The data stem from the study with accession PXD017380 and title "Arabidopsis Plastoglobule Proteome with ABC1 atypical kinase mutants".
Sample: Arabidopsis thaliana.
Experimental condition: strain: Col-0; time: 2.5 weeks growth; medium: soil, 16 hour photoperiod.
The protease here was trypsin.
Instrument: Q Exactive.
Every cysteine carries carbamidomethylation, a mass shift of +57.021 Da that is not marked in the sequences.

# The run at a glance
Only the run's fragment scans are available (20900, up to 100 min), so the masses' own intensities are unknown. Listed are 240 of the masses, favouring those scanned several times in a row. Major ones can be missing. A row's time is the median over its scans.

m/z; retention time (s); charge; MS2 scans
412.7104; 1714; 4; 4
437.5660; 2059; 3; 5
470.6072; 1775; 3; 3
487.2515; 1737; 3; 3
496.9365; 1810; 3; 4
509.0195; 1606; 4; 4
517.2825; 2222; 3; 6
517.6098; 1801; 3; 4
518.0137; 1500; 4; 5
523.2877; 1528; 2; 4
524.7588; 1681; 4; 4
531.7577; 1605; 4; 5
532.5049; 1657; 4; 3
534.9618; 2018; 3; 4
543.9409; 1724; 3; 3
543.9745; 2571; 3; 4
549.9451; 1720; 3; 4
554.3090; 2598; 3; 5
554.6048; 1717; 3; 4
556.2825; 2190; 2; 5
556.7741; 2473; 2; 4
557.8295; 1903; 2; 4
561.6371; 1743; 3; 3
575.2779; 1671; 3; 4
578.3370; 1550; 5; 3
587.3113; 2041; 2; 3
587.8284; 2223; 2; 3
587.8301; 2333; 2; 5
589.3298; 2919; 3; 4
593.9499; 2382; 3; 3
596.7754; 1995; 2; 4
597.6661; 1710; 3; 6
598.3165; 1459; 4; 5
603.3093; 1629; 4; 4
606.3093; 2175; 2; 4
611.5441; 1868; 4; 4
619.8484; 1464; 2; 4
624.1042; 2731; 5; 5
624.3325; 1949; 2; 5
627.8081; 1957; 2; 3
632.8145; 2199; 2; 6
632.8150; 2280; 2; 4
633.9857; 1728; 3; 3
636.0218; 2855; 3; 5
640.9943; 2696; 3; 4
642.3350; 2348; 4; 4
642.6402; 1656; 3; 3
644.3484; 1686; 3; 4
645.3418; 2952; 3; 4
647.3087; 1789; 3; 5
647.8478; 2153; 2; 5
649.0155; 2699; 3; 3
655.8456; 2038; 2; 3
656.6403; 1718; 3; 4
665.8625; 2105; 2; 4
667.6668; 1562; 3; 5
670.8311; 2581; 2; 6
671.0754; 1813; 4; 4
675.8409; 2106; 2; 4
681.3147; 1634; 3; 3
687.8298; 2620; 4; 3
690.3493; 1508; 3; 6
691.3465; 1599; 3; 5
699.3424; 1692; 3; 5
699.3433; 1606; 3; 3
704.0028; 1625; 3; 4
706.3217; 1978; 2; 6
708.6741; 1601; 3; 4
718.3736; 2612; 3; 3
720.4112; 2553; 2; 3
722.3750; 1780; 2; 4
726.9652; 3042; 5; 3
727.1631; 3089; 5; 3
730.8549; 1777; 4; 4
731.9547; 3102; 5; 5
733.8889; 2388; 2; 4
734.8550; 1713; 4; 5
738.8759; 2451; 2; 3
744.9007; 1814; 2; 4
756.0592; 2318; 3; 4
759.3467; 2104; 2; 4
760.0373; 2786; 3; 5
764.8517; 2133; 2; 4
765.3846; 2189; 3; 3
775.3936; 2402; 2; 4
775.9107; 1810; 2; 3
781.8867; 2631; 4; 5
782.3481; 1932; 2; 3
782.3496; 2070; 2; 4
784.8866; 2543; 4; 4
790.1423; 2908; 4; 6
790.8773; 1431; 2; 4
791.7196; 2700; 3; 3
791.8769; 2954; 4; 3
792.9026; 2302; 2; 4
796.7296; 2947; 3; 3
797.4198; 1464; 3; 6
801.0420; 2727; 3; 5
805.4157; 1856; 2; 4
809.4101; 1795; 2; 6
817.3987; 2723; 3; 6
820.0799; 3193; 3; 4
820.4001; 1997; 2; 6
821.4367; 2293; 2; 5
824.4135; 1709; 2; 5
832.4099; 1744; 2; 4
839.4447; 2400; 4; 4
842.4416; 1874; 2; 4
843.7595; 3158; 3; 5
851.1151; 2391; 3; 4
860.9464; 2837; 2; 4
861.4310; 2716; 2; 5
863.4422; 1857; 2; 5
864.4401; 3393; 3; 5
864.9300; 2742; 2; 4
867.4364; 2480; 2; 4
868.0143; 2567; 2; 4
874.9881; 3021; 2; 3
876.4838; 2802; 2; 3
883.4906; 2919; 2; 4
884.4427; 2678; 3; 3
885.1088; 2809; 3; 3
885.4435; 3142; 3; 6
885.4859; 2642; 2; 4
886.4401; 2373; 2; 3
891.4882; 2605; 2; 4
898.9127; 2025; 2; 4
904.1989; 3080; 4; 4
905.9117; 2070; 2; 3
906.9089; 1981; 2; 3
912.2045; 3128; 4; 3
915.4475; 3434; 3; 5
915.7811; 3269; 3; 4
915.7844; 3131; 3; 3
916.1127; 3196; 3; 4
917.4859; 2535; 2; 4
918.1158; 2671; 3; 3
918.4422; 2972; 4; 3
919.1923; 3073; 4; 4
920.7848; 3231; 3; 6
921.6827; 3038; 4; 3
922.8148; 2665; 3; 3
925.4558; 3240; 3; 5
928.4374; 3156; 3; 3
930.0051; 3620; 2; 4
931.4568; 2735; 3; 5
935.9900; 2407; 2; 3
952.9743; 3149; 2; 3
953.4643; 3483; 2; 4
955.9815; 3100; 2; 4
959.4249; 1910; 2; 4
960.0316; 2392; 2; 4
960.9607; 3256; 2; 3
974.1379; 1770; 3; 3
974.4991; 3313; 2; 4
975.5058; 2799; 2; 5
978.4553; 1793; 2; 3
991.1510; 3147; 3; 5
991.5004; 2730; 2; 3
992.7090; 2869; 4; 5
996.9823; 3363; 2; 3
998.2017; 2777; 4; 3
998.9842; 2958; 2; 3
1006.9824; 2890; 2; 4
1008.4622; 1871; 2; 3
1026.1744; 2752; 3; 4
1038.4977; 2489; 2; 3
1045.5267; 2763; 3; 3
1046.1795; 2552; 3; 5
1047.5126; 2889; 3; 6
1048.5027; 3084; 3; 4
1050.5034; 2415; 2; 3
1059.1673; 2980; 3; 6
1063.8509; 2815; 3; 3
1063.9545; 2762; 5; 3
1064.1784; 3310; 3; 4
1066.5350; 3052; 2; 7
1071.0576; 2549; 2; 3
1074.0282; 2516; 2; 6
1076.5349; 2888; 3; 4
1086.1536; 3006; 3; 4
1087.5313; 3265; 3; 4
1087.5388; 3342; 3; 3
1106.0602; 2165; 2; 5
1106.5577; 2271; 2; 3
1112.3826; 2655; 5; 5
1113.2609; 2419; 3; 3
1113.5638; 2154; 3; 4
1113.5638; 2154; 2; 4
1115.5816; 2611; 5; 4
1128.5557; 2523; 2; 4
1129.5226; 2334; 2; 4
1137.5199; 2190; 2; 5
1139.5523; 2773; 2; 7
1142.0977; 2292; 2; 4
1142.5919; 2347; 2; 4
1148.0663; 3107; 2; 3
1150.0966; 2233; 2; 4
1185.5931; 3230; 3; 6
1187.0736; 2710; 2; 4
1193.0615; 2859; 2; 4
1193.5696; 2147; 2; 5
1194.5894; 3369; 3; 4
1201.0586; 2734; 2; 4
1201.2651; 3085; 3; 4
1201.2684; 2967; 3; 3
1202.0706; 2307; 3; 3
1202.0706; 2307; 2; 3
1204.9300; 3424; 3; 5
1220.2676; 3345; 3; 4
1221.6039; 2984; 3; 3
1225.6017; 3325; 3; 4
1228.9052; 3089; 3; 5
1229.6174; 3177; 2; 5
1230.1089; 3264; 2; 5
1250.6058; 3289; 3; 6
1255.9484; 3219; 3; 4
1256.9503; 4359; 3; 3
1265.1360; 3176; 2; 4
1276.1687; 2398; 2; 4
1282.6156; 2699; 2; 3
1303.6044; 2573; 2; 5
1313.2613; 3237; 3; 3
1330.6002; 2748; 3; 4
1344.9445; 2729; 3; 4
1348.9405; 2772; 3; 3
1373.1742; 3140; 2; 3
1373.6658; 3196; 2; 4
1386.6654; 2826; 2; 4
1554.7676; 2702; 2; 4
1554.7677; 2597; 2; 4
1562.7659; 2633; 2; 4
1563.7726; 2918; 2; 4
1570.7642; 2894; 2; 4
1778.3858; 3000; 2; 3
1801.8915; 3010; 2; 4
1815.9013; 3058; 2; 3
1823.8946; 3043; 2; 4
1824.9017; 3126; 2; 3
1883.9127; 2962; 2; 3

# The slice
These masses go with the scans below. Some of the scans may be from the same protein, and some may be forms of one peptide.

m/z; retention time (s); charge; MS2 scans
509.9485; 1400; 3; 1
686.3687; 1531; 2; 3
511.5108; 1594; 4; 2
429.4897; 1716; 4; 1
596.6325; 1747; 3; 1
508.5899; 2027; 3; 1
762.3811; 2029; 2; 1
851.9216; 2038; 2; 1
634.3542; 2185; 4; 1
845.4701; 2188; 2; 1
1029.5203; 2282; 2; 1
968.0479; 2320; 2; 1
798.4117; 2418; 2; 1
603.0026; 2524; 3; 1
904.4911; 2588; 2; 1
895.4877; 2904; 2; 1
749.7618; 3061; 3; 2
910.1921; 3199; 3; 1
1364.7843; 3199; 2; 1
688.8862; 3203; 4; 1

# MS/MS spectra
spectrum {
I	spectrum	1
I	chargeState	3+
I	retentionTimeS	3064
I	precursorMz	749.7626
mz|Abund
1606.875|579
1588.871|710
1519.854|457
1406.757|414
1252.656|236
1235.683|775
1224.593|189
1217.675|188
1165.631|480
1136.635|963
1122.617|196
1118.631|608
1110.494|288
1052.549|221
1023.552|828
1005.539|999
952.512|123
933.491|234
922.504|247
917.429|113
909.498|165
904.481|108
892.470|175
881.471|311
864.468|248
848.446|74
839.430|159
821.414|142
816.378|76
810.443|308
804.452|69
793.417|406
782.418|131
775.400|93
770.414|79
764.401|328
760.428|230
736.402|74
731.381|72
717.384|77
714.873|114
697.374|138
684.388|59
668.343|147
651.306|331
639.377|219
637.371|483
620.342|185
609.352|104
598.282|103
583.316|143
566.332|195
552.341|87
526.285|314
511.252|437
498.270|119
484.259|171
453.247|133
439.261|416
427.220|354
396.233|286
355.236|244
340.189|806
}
Peaks accounted for: 355.236 b4+; 566.332 b6+ +PN; 637.371 b7+ +A; 922.504 b10+ +IDG; 1023.552 b11+ +T; 1136.635 b12+ +L; 1406.757 b15+ +VGN; 1519.854 b16+ +L; 1606.875 b17+ +S; 620.342 b7-NH3+; 1005.539 b11-H2O+; 1118.631 b12-H2O+; 1588.871 b17-H2O+; 340.189 PEL internal; 427.220 LSPE internal; 511.252 PNAID internal; 552.341 PELVL internal
Peptide matches:
1. ALGLPNAIDGTLVGNLSPELVLA - 90%
Source protein: Thiamine thiazole synthase, chloroplastic (THI1, Q38814)

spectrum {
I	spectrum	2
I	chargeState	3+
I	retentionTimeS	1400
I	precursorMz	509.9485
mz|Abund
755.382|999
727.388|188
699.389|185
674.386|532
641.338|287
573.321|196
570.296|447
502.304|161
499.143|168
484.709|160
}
Peaks accounted for: 502.304 y5+; 674.386 y7+ +TA; 570.296 b5+; 641.338 b6+ +A; 755.382 b7+ +N; 727.388 a7+
Peptide matches:
1. RINGEANVTAVNAAK - 90%
Source protein: Uncharacterized protein At1g32220, chloroplastic (At1g32220, Q9FVR6)

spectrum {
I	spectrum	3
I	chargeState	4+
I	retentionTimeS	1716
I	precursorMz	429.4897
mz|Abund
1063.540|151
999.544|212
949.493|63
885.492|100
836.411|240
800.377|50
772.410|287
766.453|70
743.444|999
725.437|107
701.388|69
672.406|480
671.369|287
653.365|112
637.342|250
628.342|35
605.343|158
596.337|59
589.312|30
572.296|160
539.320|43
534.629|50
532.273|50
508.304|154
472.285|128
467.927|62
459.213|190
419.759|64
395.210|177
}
Peaks accounted for: 459.213 y3+ +HM(+15.99)R; 572.296 y4+ +I; 836.411 y6+ +TY; 949.493 y7+ +L; 1063.540 y8+ +N; 532.273 y8++; 637.342 y10++ +PL; 701.388 y11++ +K; 467.927 y11+++; 534.629 y13+++ +AE; 539.320 b5+; 766.453 b7+ +LN; 508.304 y4-CH4SO+; 671.369 y5-CH4SO+; 772.410 y6-CH4SO+; 885.492 y7-CH4SO+; 999.544 y8-CH4SO+; 605.343 y10-CH4SO++; 628.342 y10-H2O++
Peptide matches:
1. IAEKPLNLTYIHM(+15.99)R - 99%
Source protein: Outer envelope pore protein 24A, chloroplastic (OEP24A, Q1H5C9)

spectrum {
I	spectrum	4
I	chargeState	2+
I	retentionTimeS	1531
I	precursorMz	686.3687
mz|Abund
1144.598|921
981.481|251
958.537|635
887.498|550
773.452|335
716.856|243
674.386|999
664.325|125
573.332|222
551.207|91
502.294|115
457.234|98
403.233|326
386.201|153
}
Peaks accounted for: 403.233 y4+; 502.294 y5+ +V; 573.332 y6+ +A; 674.386 y7+ +T; 773.452 y8+ +V; 887.498 y9+ +N; 958.537 y10+ +A; 1144.598 y12+ +GE; 386.201 y4-NH3+
Peptide matches:
1. INGEANVTAVNAAK - 99%
Source protein: Uncharacterized protein At1g32220, chloroplastic (At1g32220, Q9FVR6)

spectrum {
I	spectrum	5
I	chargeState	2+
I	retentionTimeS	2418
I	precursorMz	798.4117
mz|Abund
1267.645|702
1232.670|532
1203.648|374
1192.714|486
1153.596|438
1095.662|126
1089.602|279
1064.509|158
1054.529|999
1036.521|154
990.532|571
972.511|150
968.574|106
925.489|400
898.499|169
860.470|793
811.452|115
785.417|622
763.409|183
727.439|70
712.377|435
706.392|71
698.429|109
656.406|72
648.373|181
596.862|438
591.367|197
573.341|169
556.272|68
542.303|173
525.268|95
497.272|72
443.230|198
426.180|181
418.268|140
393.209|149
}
Peaks accounted for: 418.268 y4+; 712.377 y6+ +FM(+15.99); 811.452 y7+ +V; 925.489 y8+ +N; 1054.529 y9+ +E; 1153.596 y10+ +V; 1267.645 y11+ +N; 443.230 b4+; 542.303 b5+ +V; 648.373 y6-CH4SO+; 990.532 y9-CH4SO+; 1036.521 y9-H2O+; 1089.602 y10-CH4SO+; 1203.648 y11-CH4SO+; 525.268 b5-NH3+
Peptide matches:
1. TNLNVENVFM(+15.99)SIAK - 99%
Source protein: Ras-related protein RABE1d (RABE1D, Q9LZD4)

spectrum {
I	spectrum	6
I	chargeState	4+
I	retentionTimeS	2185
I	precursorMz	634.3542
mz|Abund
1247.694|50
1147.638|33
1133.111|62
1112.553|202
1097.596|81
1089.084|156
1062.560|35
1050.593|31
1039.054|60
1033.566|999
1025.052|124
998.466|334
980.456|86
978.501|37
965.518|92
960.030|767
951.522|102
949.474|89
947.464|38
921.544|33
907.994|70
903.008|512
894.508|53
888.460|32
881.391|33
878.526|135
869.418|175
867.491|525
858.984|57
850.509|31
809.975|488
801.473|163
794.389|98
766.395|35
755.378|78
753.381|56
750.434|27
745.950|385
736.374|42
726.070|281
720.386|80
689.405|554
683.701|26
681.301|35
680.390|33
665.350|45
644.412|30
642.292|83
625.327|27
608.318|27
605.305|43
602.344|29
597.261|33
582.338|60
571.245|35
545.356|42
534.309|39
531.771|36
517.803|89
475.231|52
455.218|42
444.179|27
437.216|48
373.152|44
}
Peaks accounted for: 644.412 y6+; 878.526 y8+ +PH; 582.338 y10++ +ER; 689.405 y12++ +LT; 745.950 y13++ +L; 809.975 y14++ +Q; 867.491 y15++ +D; 903.008 y16++ +A; 602.344 y16+++; 960.030 y17++ +N; 1033.566 y18++ +F; 1097.596 y19++ +Q; 1133.111 y20++ +A; 1039.054 b19++; 1247.694 y11-NH3+; 858.984 y15-NH3++; 951.522 y17-NH3++; 1025.052 y18-NH3++; 1089.084 y19-NH3++
Peptide matches:
1. AVVAQFNADQLLTERPHVSALVR - 99%
Source protein: Prohibitin-3, mitochondrial (PHB3, O04331)

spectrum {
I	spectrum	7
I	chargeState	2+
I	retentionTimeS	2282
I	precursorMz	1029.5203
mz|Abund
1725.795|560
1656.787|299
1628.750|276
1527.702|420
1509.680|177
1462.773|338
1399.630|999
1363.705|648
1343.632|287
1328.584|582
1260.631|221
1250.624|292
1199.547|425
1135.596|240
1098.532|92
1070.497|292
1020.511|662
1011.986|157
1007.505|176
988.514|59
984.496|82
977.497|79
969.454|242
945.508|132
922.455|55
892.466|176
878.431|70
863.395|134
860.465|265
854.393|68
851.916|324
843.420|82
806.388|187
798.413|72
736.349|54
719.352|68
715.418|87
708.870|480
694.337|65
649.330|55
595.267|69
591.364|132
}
Peaks accounted for: 715.418 y6+; 945.508 y8+ +TE; 1260.631 y10+ +WE; 708.870 y11++ +R; 851.916 y14++ +NGD; 798.413 b7+; 984.496 b8+ +W; 1343.632 b11+ +ETE; 1656.787 b14+ +IAE; 1020.511 parent-H2O++
Peptide matches:
1. LLENGDRWETEIAENLR - 90%
Source protein: NADH dehydrogenase [ubiquinone] iron-sulfur protein 8-A, mitochondrial (At1g79010, Q42599) (or a close relative)

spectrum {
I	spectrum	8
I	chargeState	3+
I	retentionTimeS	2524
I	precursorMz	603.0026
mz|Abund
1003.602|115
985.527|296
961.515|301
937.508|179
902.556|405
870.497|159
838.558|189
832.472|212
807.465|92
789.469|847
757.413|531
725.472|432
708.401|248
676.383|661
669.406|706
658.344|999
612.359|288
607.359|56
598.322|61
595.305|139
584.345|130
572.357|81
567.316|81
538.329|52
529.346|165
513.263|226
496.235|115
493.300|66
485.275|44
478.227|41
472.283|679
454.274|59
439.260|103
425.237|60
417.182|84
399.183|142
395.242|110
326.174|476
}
Peaks accounted for: 472.283 y4+; 658.344 y6+ +GE; 757.413 y7+ +V; 870.497 y8+ +L; 985.527 y9+ +D; 513.263 b5+; 937.508 b9+; 454.274 y4-H2O+; 496.235 b5-NH3+; 595.305 b6-NH3+; 485.275 a5+; 326.174 EVP internal; 439.260 IEVP internal; 538.329 PLDLV internal
Peptide matches:
1. VNGIEVPLDLVGEPLDK - 90%
Source protein: Uncharacterized protein At1g32220, chloroplastic (At1g32220, Q9FVR6)

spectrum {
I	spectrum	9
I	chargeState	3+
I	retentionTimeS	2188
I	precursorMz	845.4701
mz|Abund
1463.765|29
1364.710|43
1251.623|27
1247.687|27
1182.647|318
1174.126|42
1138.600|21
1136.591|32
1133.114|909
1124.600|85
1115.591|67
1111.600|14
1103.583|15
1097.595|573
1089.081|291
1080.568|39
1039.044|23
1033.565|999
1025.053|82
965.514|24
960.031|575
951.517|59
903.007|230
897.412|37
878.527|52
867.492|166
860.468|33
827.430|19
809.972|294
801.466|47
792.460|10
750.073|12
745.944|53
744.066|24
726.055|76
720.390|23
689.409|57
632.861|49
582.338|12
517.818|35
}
Same neutral mass as scan 6, at another charge and at about the same time. The peaks in common include scan 6's y13++, y14++, y15++, y16++, y17++, y18++, y19++ and y20++.
Peaks accounted for: 878.527 y8+; 517.818 y9++ +R; 582.338 y10++ +E; 632.861 y11++ +T; 689.409 y12++ +L; 745.944 y13++ +L; 809.972 y14++ +Q; 867.492 y15++ +D; 903.007 y16++ +A; 960.031 y17++ +N; 1033.565 y18++ +F; 1097.595 y19++ +Q; 1133.114 y20++ +A; 1182.647 y21++ +V; 1039.044 b19++; 1247.687 y11-NH3+; 801.466 y14-NH3++; 951.517 y17-NH3++; 1025.053 y18-NH3++; 1089.081 y19-NH3++; 1124.600 y20-NH3++; 1174.126 y21-NH3++
Peptide matches:
1. AVVAQFNADQLLTERPHVSALVR - 99%
Source protein: Prohibitin-3, mitochondrial (PHB3, O04331)

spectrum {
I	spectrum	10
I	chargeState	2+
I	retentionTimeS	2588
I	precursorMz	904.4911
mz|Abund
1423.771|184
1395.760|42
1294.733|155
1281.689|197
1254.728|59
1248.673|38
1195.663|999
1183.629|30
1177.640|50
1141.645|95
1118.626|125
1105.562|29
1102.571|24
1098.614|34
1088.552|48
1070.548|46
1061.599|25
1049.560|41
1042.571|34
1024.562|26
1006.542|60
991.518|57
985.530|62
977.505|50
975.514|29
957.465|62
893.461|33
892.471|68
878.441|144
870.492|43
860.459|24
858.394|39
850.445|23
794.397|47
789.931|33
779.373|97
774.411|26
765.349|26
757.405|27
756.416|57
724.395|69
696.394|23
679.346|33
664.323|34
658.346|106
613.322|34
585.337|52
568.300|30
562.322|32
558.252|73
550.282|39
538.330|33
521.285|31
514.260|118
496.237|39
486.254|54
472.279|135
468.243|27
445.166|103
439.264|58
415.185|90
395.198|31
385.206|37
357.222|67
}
Compared with scan 8, the neutral mass is about 0.98 Da heavier. The peaks in common include scan 8's y4+, y6+, y7+, y8+ and y9+.
Peaks accounted for: 472.279 y4+; 658.346 y6+ +GE; 757.405 y7+ +V; 870.492 y8+ +L; 985.530 y9+ +D; 1098.614 y10+ +L; 1195.663 y11+ +P; 1294.733 y12+ +V; 1423.771 y13+ +E; 385.206 b4+; 514.260 b5+ +E; 613.322 b6+ +V; 357.222 y3-H2O+; 1177.640 y11-H2O+; 496.237 b5-H2O+; 415.185 N(+0.98)GIE internal; 538.330 PLDLV internal
Peptide matches:
1. VN(+0.98)GIEVPLDLVGEPLDK - 95%
Source protein: Uncharacterized protein At1g32220, chloroplastic (At1g32220, Q9FVR6)

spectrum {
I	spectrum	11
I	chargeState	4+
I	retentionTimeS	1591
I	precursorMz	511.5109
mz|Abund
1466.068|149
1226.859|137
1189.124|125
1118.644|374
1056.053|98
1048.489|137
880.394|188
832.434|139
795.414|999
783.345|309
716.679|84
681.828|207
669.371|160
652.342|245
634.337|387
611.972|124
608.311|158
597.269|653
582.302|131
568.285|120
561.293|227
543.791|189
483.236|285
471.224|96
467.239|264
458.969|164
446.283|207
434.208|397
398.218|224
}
Peaks accounted for: 561.293 y5+; 795.414 y7+ +PH; 543.791 y9++ +YK; 608.311 y10++ +E; 681.828 y11++ +M(+15.99); 483.236 y16++++; 582.302 b5+; 568.285 PHAYV internal
Peptide matches:
1. LPHAYVM(+15.99)EYKPHDASLR - 90%
Source protein: Eukaryotic translation initiation factor NCBP (NCBP, Q9FK59)

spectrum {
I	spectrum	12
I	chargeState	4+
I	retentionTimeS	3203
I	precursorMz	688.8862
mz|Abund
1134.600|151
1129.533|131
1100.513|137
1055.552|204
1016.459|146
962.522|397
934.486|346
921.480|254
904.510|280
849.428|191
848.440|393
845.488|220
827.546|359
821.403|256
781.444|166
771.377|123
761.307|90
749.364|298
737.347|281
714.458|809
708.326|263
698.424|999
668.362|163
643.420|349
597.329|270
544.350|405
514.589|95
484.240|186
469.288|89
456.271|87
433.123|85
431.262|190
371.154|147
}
Peaks accounted for: 431.262 y4+; 544.350 y5+ +I; 643.420 y6+ +V; 714.458 y7+ +A; 827.546 y8+ +L; 708.326 b7+; 821.403 b8+ +I; 934.486 b9+ +L
Peptide matches:
1. SLPASDLILAPPVNVDDLALAVINAVK with an aluminium ion in place of three protons (+23.958 Da) (unlocalised) - 40%
Source protein: Uncharacterized protein At1g32220, chloroplastic (At1g32220, Q9FVR6), if the peptide is right

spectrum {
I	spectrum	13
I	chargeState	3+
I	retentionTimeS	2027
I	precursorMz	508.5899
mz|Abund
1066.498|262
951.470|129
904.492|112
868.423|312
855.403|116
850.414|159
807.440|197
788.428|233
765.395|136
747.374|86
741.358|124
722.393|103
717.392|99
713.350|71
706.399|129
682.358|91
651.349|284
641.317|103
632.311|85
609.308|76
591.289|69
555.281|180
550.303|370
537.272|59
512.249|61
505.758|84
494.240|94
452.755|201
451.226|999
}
Peaks accounted for: 451.226 y3+ +FER; 550.303 y4+ +V; 651.349 y5+ +T; 765.395 y6+ +N; 951.470 y7+ +W; 1066.498 y8+ +D; 641.317 y10++ +SK; 537.272 b9++; 747.374 y6-H2O+; 632.311 y10-H2O++; 555.281 b5-H2O+; 741.358 b6-H2O+; 855.403 b7-H2O+
Peptide matches:
1. EISKDWNTVFER - 99%
Source protein: NADH dehydrogenase [ubiquinone] iron-sulfur protein 8-A, mitochondrial (At1g79010, Q42599)

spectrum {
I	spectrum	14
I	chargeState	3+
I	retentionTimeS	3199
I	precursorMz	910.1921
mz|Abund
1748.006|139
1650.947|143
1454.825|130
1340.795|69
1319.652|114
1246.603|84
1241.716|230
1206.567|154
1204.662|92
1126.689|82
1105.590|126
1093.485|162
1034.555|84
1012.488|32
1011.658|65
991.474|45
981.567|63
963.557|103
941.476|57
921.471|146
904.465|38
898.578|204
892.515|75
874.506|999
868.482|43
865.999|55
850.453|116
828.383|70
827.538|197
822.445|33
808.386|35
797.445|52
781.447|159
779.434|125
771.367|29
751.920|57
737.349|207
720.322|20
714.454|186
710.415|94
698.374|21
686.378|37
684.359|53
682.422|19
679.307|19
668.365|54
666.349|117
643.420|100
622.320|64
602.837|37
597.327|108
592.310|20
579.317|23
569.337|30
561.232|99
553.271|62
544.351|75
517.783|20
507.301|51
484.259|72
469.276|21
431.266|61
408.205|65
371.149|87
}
Peaks accounted for: 431.266 y4+; 544.351 y5+ +I; 643.420 y6+ +V; 714.454 y7+ +A; 827.538 y8+ +L; 898.578 y9+ +A; 1011.658 y10+ +L; 1126.689 y11+ +D; 1241.716 y12+ +D; 1340.795 y13+ +V; 1454.825 y14+ +N; 1650.947 y16+ +PV; 1748.006 y17+ +P; 874.506 y17++; 684.359 b7+; 797.445 b8+ +I; 981.567 b10+ +LA; 865.999 y17-NH3++; 666.349 b7-H2O+; 779.434 b8-H2O+; 892.515 b9-H2O+; 963.557 b10-H2O+; 597.327 PASDLI internal; 622.320 PPVNVD internal
Peptide matches:
1. SLPASDLILAPPVNVDDLALAVINAVK - 99%
Source protein: Uncharacterized protein At1g32220, chloroplastic (At1g32220, Q9FVR6)

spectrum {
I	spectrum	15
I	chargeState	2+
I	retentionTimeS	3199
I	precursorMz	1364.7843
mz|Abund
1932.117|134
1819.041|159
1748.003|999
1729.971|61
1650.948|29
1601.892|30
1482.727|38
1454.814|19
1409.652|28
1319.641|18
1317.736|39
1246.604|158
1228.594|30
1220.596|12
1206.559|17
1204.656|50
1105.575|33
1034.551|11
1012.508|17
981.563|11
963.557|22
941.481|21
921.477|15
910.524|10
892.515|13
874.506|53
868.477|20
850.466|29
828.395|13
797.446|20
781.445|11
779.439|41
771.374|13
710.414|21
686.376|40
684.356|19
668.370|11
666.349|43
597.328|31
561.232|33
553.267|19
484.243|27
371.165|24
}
Same neutral mass as scan 14, at another charge and at about the same time. Recurring here: that scan's b7+, b8+, b10+, y14+, y16+, y17+ and y17++.
Peaks accounted for: 1454.814 y14+; 1650.948 y16+ +PV; 1748.003 y17+ +P; 874.506 y17++; 1819.041 y18+ +A; 1932.117 y19+ +L; 684.356 b7+; 797.446 b8+ +I; 910.524 b9+ +L; 981.563 b10+ +A; 1729.971 y17-H2O+; 553.267 b6-H2O+; 666.349 b7-H2O+; 779.439 b8-H2O+; 892.515 b9-H2O+; 963.557 b10-H2O+; 484.243 PASDL internal; 597.328 PASDLI internal
Peptide matches:
1. SLPASDLILAPPVNVDDLALAVINAVK - 60%
Source protein: Uncharacterized protein At1g32220, chloroplastic (At1g32220, Q9FVR6), if the peptide is right

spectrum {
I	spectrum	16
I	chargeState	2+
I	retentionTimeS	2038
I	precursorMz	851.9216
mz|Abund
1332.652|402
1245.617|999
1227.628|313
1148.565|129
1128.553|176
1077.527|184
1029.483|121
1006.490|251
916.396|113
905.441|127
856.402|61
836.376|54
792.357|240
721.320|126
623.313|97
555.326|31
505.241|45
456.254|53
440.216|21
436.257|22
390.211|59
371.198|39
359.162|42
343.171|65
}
Peaks accounted for: 390.211 y3+ +WGK; 505.241 y4+ +D; 721.320 y6+ +TD; 792.357 y7+ +A; 905.441 y8+ +I; 1006.490 y9+ +T; 1077.527 y10+ +A; 1148.565 y11+ +A; 1245.617 y12+ +P; 623.313 y12++; 1332.652 y13+ +S; 371.198 b4+; 440.216 b5-H2O+
Peptide matches:
1. VAAESPAATIATDDWGK - 99%
Source protein: Protein SUPPRESSOR OF QUENCHING 1, chloroplastic (SOQ1, Q8VZ10)

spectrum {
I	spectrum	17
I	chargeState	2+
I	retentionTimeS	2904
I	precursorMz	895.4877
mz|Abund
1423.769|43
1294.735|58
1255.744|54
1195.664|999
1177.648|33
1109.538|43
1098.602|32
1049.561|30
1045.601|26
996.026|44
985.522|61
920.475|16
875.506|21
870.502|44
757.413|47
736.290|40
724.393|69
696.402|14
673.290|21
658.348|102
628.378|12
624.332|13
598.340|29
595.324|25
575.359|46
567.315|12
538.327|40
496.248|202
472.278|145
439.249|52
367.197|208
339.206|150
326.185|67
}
Against scan 8, this peptide measures about 17.03 Da lighter. Recurring here: that scan's y4+, y6+, y7+, y8+ and y9+. Moved by the same mass: that scan's b5+ to 496.248, b9+ to 920.475.
Peaks accounted for: 472.278 y4+; 658.348 y6+ +GE; 757.413 y7+ +V; 870.502 y8+ +L; 985.522 y9+ +D; 1098.602 y10+ +L; 1195.664 y11+ +P; 598.340 y11++; 1294.735 y12+ +V; 1423.769 y13+ +E; 367.197 b4+; 496.248 b5+ +E; 920.475 b9+; 1177.648 y11-H2O+; 339.206 a4+; 538.327 PLDLV internal
Peptide matches:
1. VN(-17.03)GIEVPLDLVGEPLDK - 70%
Source protein: Uncharacterized protein At1g32220, chloroplastic (At1g32220, Q9FVR6), if the peptide is right

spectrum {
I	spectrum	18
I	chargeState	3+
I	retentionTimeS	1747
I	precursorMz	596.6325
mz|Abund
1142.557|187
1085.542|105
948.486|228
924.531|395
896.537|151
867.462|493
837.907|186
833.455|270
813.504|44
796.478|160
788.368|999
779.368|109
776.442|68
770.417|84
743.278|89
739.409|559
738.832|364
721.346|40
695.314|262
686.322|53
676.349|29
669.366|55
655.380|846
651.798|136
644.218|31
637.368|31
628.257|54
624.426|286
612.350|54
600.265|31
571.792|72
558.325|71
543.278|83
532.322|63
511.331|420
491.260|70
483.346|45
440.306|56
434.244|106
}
Peaks accounted for: 776.442 y8+; 833.455 y9+ +G; 948.486 y10+ +D; 1085.542 y11+ +H; 543.278 y11++; 1142.557 y12+ +G; 571.792 y12++; 651.798 y13++ +C; 695.314 y14++ +S; 738.832 y15++ +S; 788.368 y16++ +V; 837.907 y17++ +V; 686.322 y14-H2O++; 779.368 y16-H2O++
Peptide matches:
1. IVVSSCGHDGPFGATGVK - 99%
Source protein: Thiamine thiazole synthase, chloroplastic (THI1, Q38814)

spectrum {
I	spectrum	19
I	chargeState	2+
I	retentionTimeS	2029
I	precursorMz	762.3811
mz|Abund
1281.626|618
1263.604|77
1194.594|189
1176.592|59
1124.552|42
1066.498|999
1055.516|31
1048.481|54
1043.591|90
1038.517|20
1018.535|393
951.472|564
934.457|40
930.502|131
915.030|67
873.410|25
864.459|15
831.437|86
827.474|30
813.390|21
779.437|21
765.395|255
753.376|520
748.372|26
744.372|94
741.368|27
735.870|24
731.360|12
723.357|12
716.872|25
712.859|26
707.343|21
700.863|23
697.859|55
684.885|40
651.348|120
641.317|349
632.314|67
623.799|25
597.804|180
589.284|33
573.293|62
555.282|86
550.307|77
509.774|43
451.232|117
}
The same neutral mass as scan 13, at another charge and at about the same time. The peaks in common include that scan's y3+, y5+, y6+, y7+, y8+ and y10++.
Peaks accounted for: 451.232 y3+ +FER; 651.348 y5+ +TV; 765.395 y6+ +N; 951.472 y7+ +W; 1066.498 y8+ +D; 1194.594 y9+ +K; 597.804 y9++; 1281.626 y10+ +S; 641.317 y10++; 697.859 y11++ +I; 573.293 b5+; 873.410 b7+ +WN; 748.372 y6-NH3+; 1048.481 y8-H2O+; 1176.592 y9-H2O+; 589.284 y9-NH3++; 632.314 y10-H2O++; 555.282 b5-H2O+; 1055.516 b9-H2O+; 753.376 parent-H2O++
Peptide matches:
1. EISKDWNTVFER - 99%
Source protein: NADH dehydrogenase [ubiquinone] iron-sulfur protein 8-A, mitochondrial (At1g79010, Q42599)

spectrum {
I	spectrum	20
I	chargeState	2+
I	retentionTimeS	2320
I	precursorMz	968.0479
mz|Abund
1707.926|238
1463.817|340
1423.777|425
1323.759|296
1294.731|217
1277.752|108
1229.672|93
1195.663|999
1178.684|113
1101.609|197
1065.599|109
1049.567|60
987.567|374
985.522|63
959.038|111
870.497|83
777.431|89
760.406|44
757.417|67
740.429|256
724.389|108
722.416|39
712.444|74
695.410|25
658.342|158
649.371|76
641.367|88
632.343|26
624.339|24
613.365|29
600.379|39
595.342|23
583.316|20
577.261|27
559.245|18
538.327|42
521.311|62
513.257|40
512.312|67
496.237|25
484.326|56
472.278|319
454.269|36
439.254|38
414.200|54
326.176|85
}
Against scan 8, this peptide measures about 128.10 Da heavier. Recurring here: that scan's y4+, y6+, y7+, y8+ and y9+. Shifted by that mass: that scan's b5+ to 641.367 (b6+ here), b9+ to 1065.599 (b10+ here).
Peaks accounted for: 472.278 y4+; 658.342 y6+ +GE; 757.417 y7+ +V; 870.497 y8+ +L; 985.522 y9+ +D; 1195.663 y11+ +PL; 1294.731 y12+ +V; 1423.777 y13+ +E; 1707.926 y16+ +NGI; 641.367 b6+; 740.429 b7+ +V; 1065.599 b10+ +PLD; 1178.684 b11+ +L; 1277.752 b12+ +V; 1463.817 b14+ +GE; 454.269 y4-H2O+; 583.316 y5-H2O+; 624.339 b6-NH3+; 722.416 b7-H2O+; 613.365 a6+; 959.038 parent-H2O++; 414.200 NGIE internal; 439.254 IEVP internal; 538.327 PLDLV internal
Peptide matches:
1. KVNGIEVPLDLVGEPLDK - 99%
Source protein: Uncharacterized protein At1g32220, chloroplastic (At1g32220, Q9FVR6)

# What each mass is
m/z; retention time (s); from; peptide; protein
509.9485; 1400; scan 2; RINGEANVTAVNAAK; At1g32220
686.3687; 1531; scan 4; INGEANVTAVNAAK; At1g32220
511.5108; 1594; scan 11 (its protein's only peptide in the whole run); LPHAYVM(+15.99)EYKPHDASLR; NCBP (rests on one peptide)
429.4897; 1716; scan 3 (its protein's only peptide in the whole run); IAEKPLNLTYIHM(+15.99)R; OEP24A (rests on one peptide)
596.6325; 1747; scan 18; IVVSSCGHDGPFGATGVK; THI1
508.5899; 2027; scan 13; EISKDWNTVFER; At1g79010
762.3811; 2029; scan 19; EISKDWNTVFER; At1g79010
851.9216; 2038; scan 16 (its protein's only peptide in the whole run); VAAESPAATIATDDWGK; SOQ1 (rests on one peptide)
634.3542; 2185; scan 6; AVVAQFNADQLLTERPHVSALVR; PHB3
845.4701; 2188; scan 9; AVVAQFNADQLLTERPHVSALVR; PHB3
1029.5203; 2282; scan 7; LLENGDRWETEIAENLR; At1g79010 (or a close relative)
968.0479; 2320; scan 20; KVNGIEVPLDLVGEPLDK; At1g32220
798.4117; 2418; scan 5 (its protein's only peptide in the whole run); TNLNVENVFM(+15.99)SIAK; RABE1D (rests on one peptide)
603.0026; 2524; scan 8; VNGIEVPLDLVGEPLDK; At1g32220
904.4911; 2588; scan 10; VN(+0.98)GIEVPLDLVGEPLDK; At1g32220
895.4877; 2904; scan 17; VN(-17.03)GIEVPLDLVGEPLDK (uncertain); At1g32220, if the peptide is right
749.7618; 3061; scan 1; ALGLPNAIDGTLVGNLSPELVLA; THI1
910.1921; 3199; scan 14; SLPASDLILAPPVNVDDLALAVINAVK; At1g32220
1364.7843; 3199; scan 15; SLPASDLILAPPVNVDDLALAVINAVK (uncertain); At1g32220, if the peptide is right
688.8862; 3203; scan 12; SLPASDLILAPPVNVDDLALAVINAVK with an aluminium ion in place of three protons (+23.958 Da) (unlocalised) (only a guess); At1g32220, if the peptide is right

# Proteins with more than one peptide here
- Scans 1 and 18: 2 peptides of Thiamine thiazole synthase, chloroplastic (THI1, Q38814). These scans cover residues 226-243 and 317-339 of its 349 residues.
- Scans 2, 4, 8, 10, 14 and 20: 5 peptides of Uncharacterized protein At1g32220, chloroplastic (At1g32220, Q9FVR6). These scans cover residues 145-159, 217-234 and 248-274 of its 296 residues. Scans 12, 15 and 17 may belong here too.
- Scans 7, 13 and 19: 2 peptides of NADH dehydrogenase [ubiquinone] iron-sulfur protein 8-A, mitochondrial (At1g79010, Q42599). These scans cover residues 55-66 and 200-216 of its 222 residues. 1 of the peptides could also come from a close relative.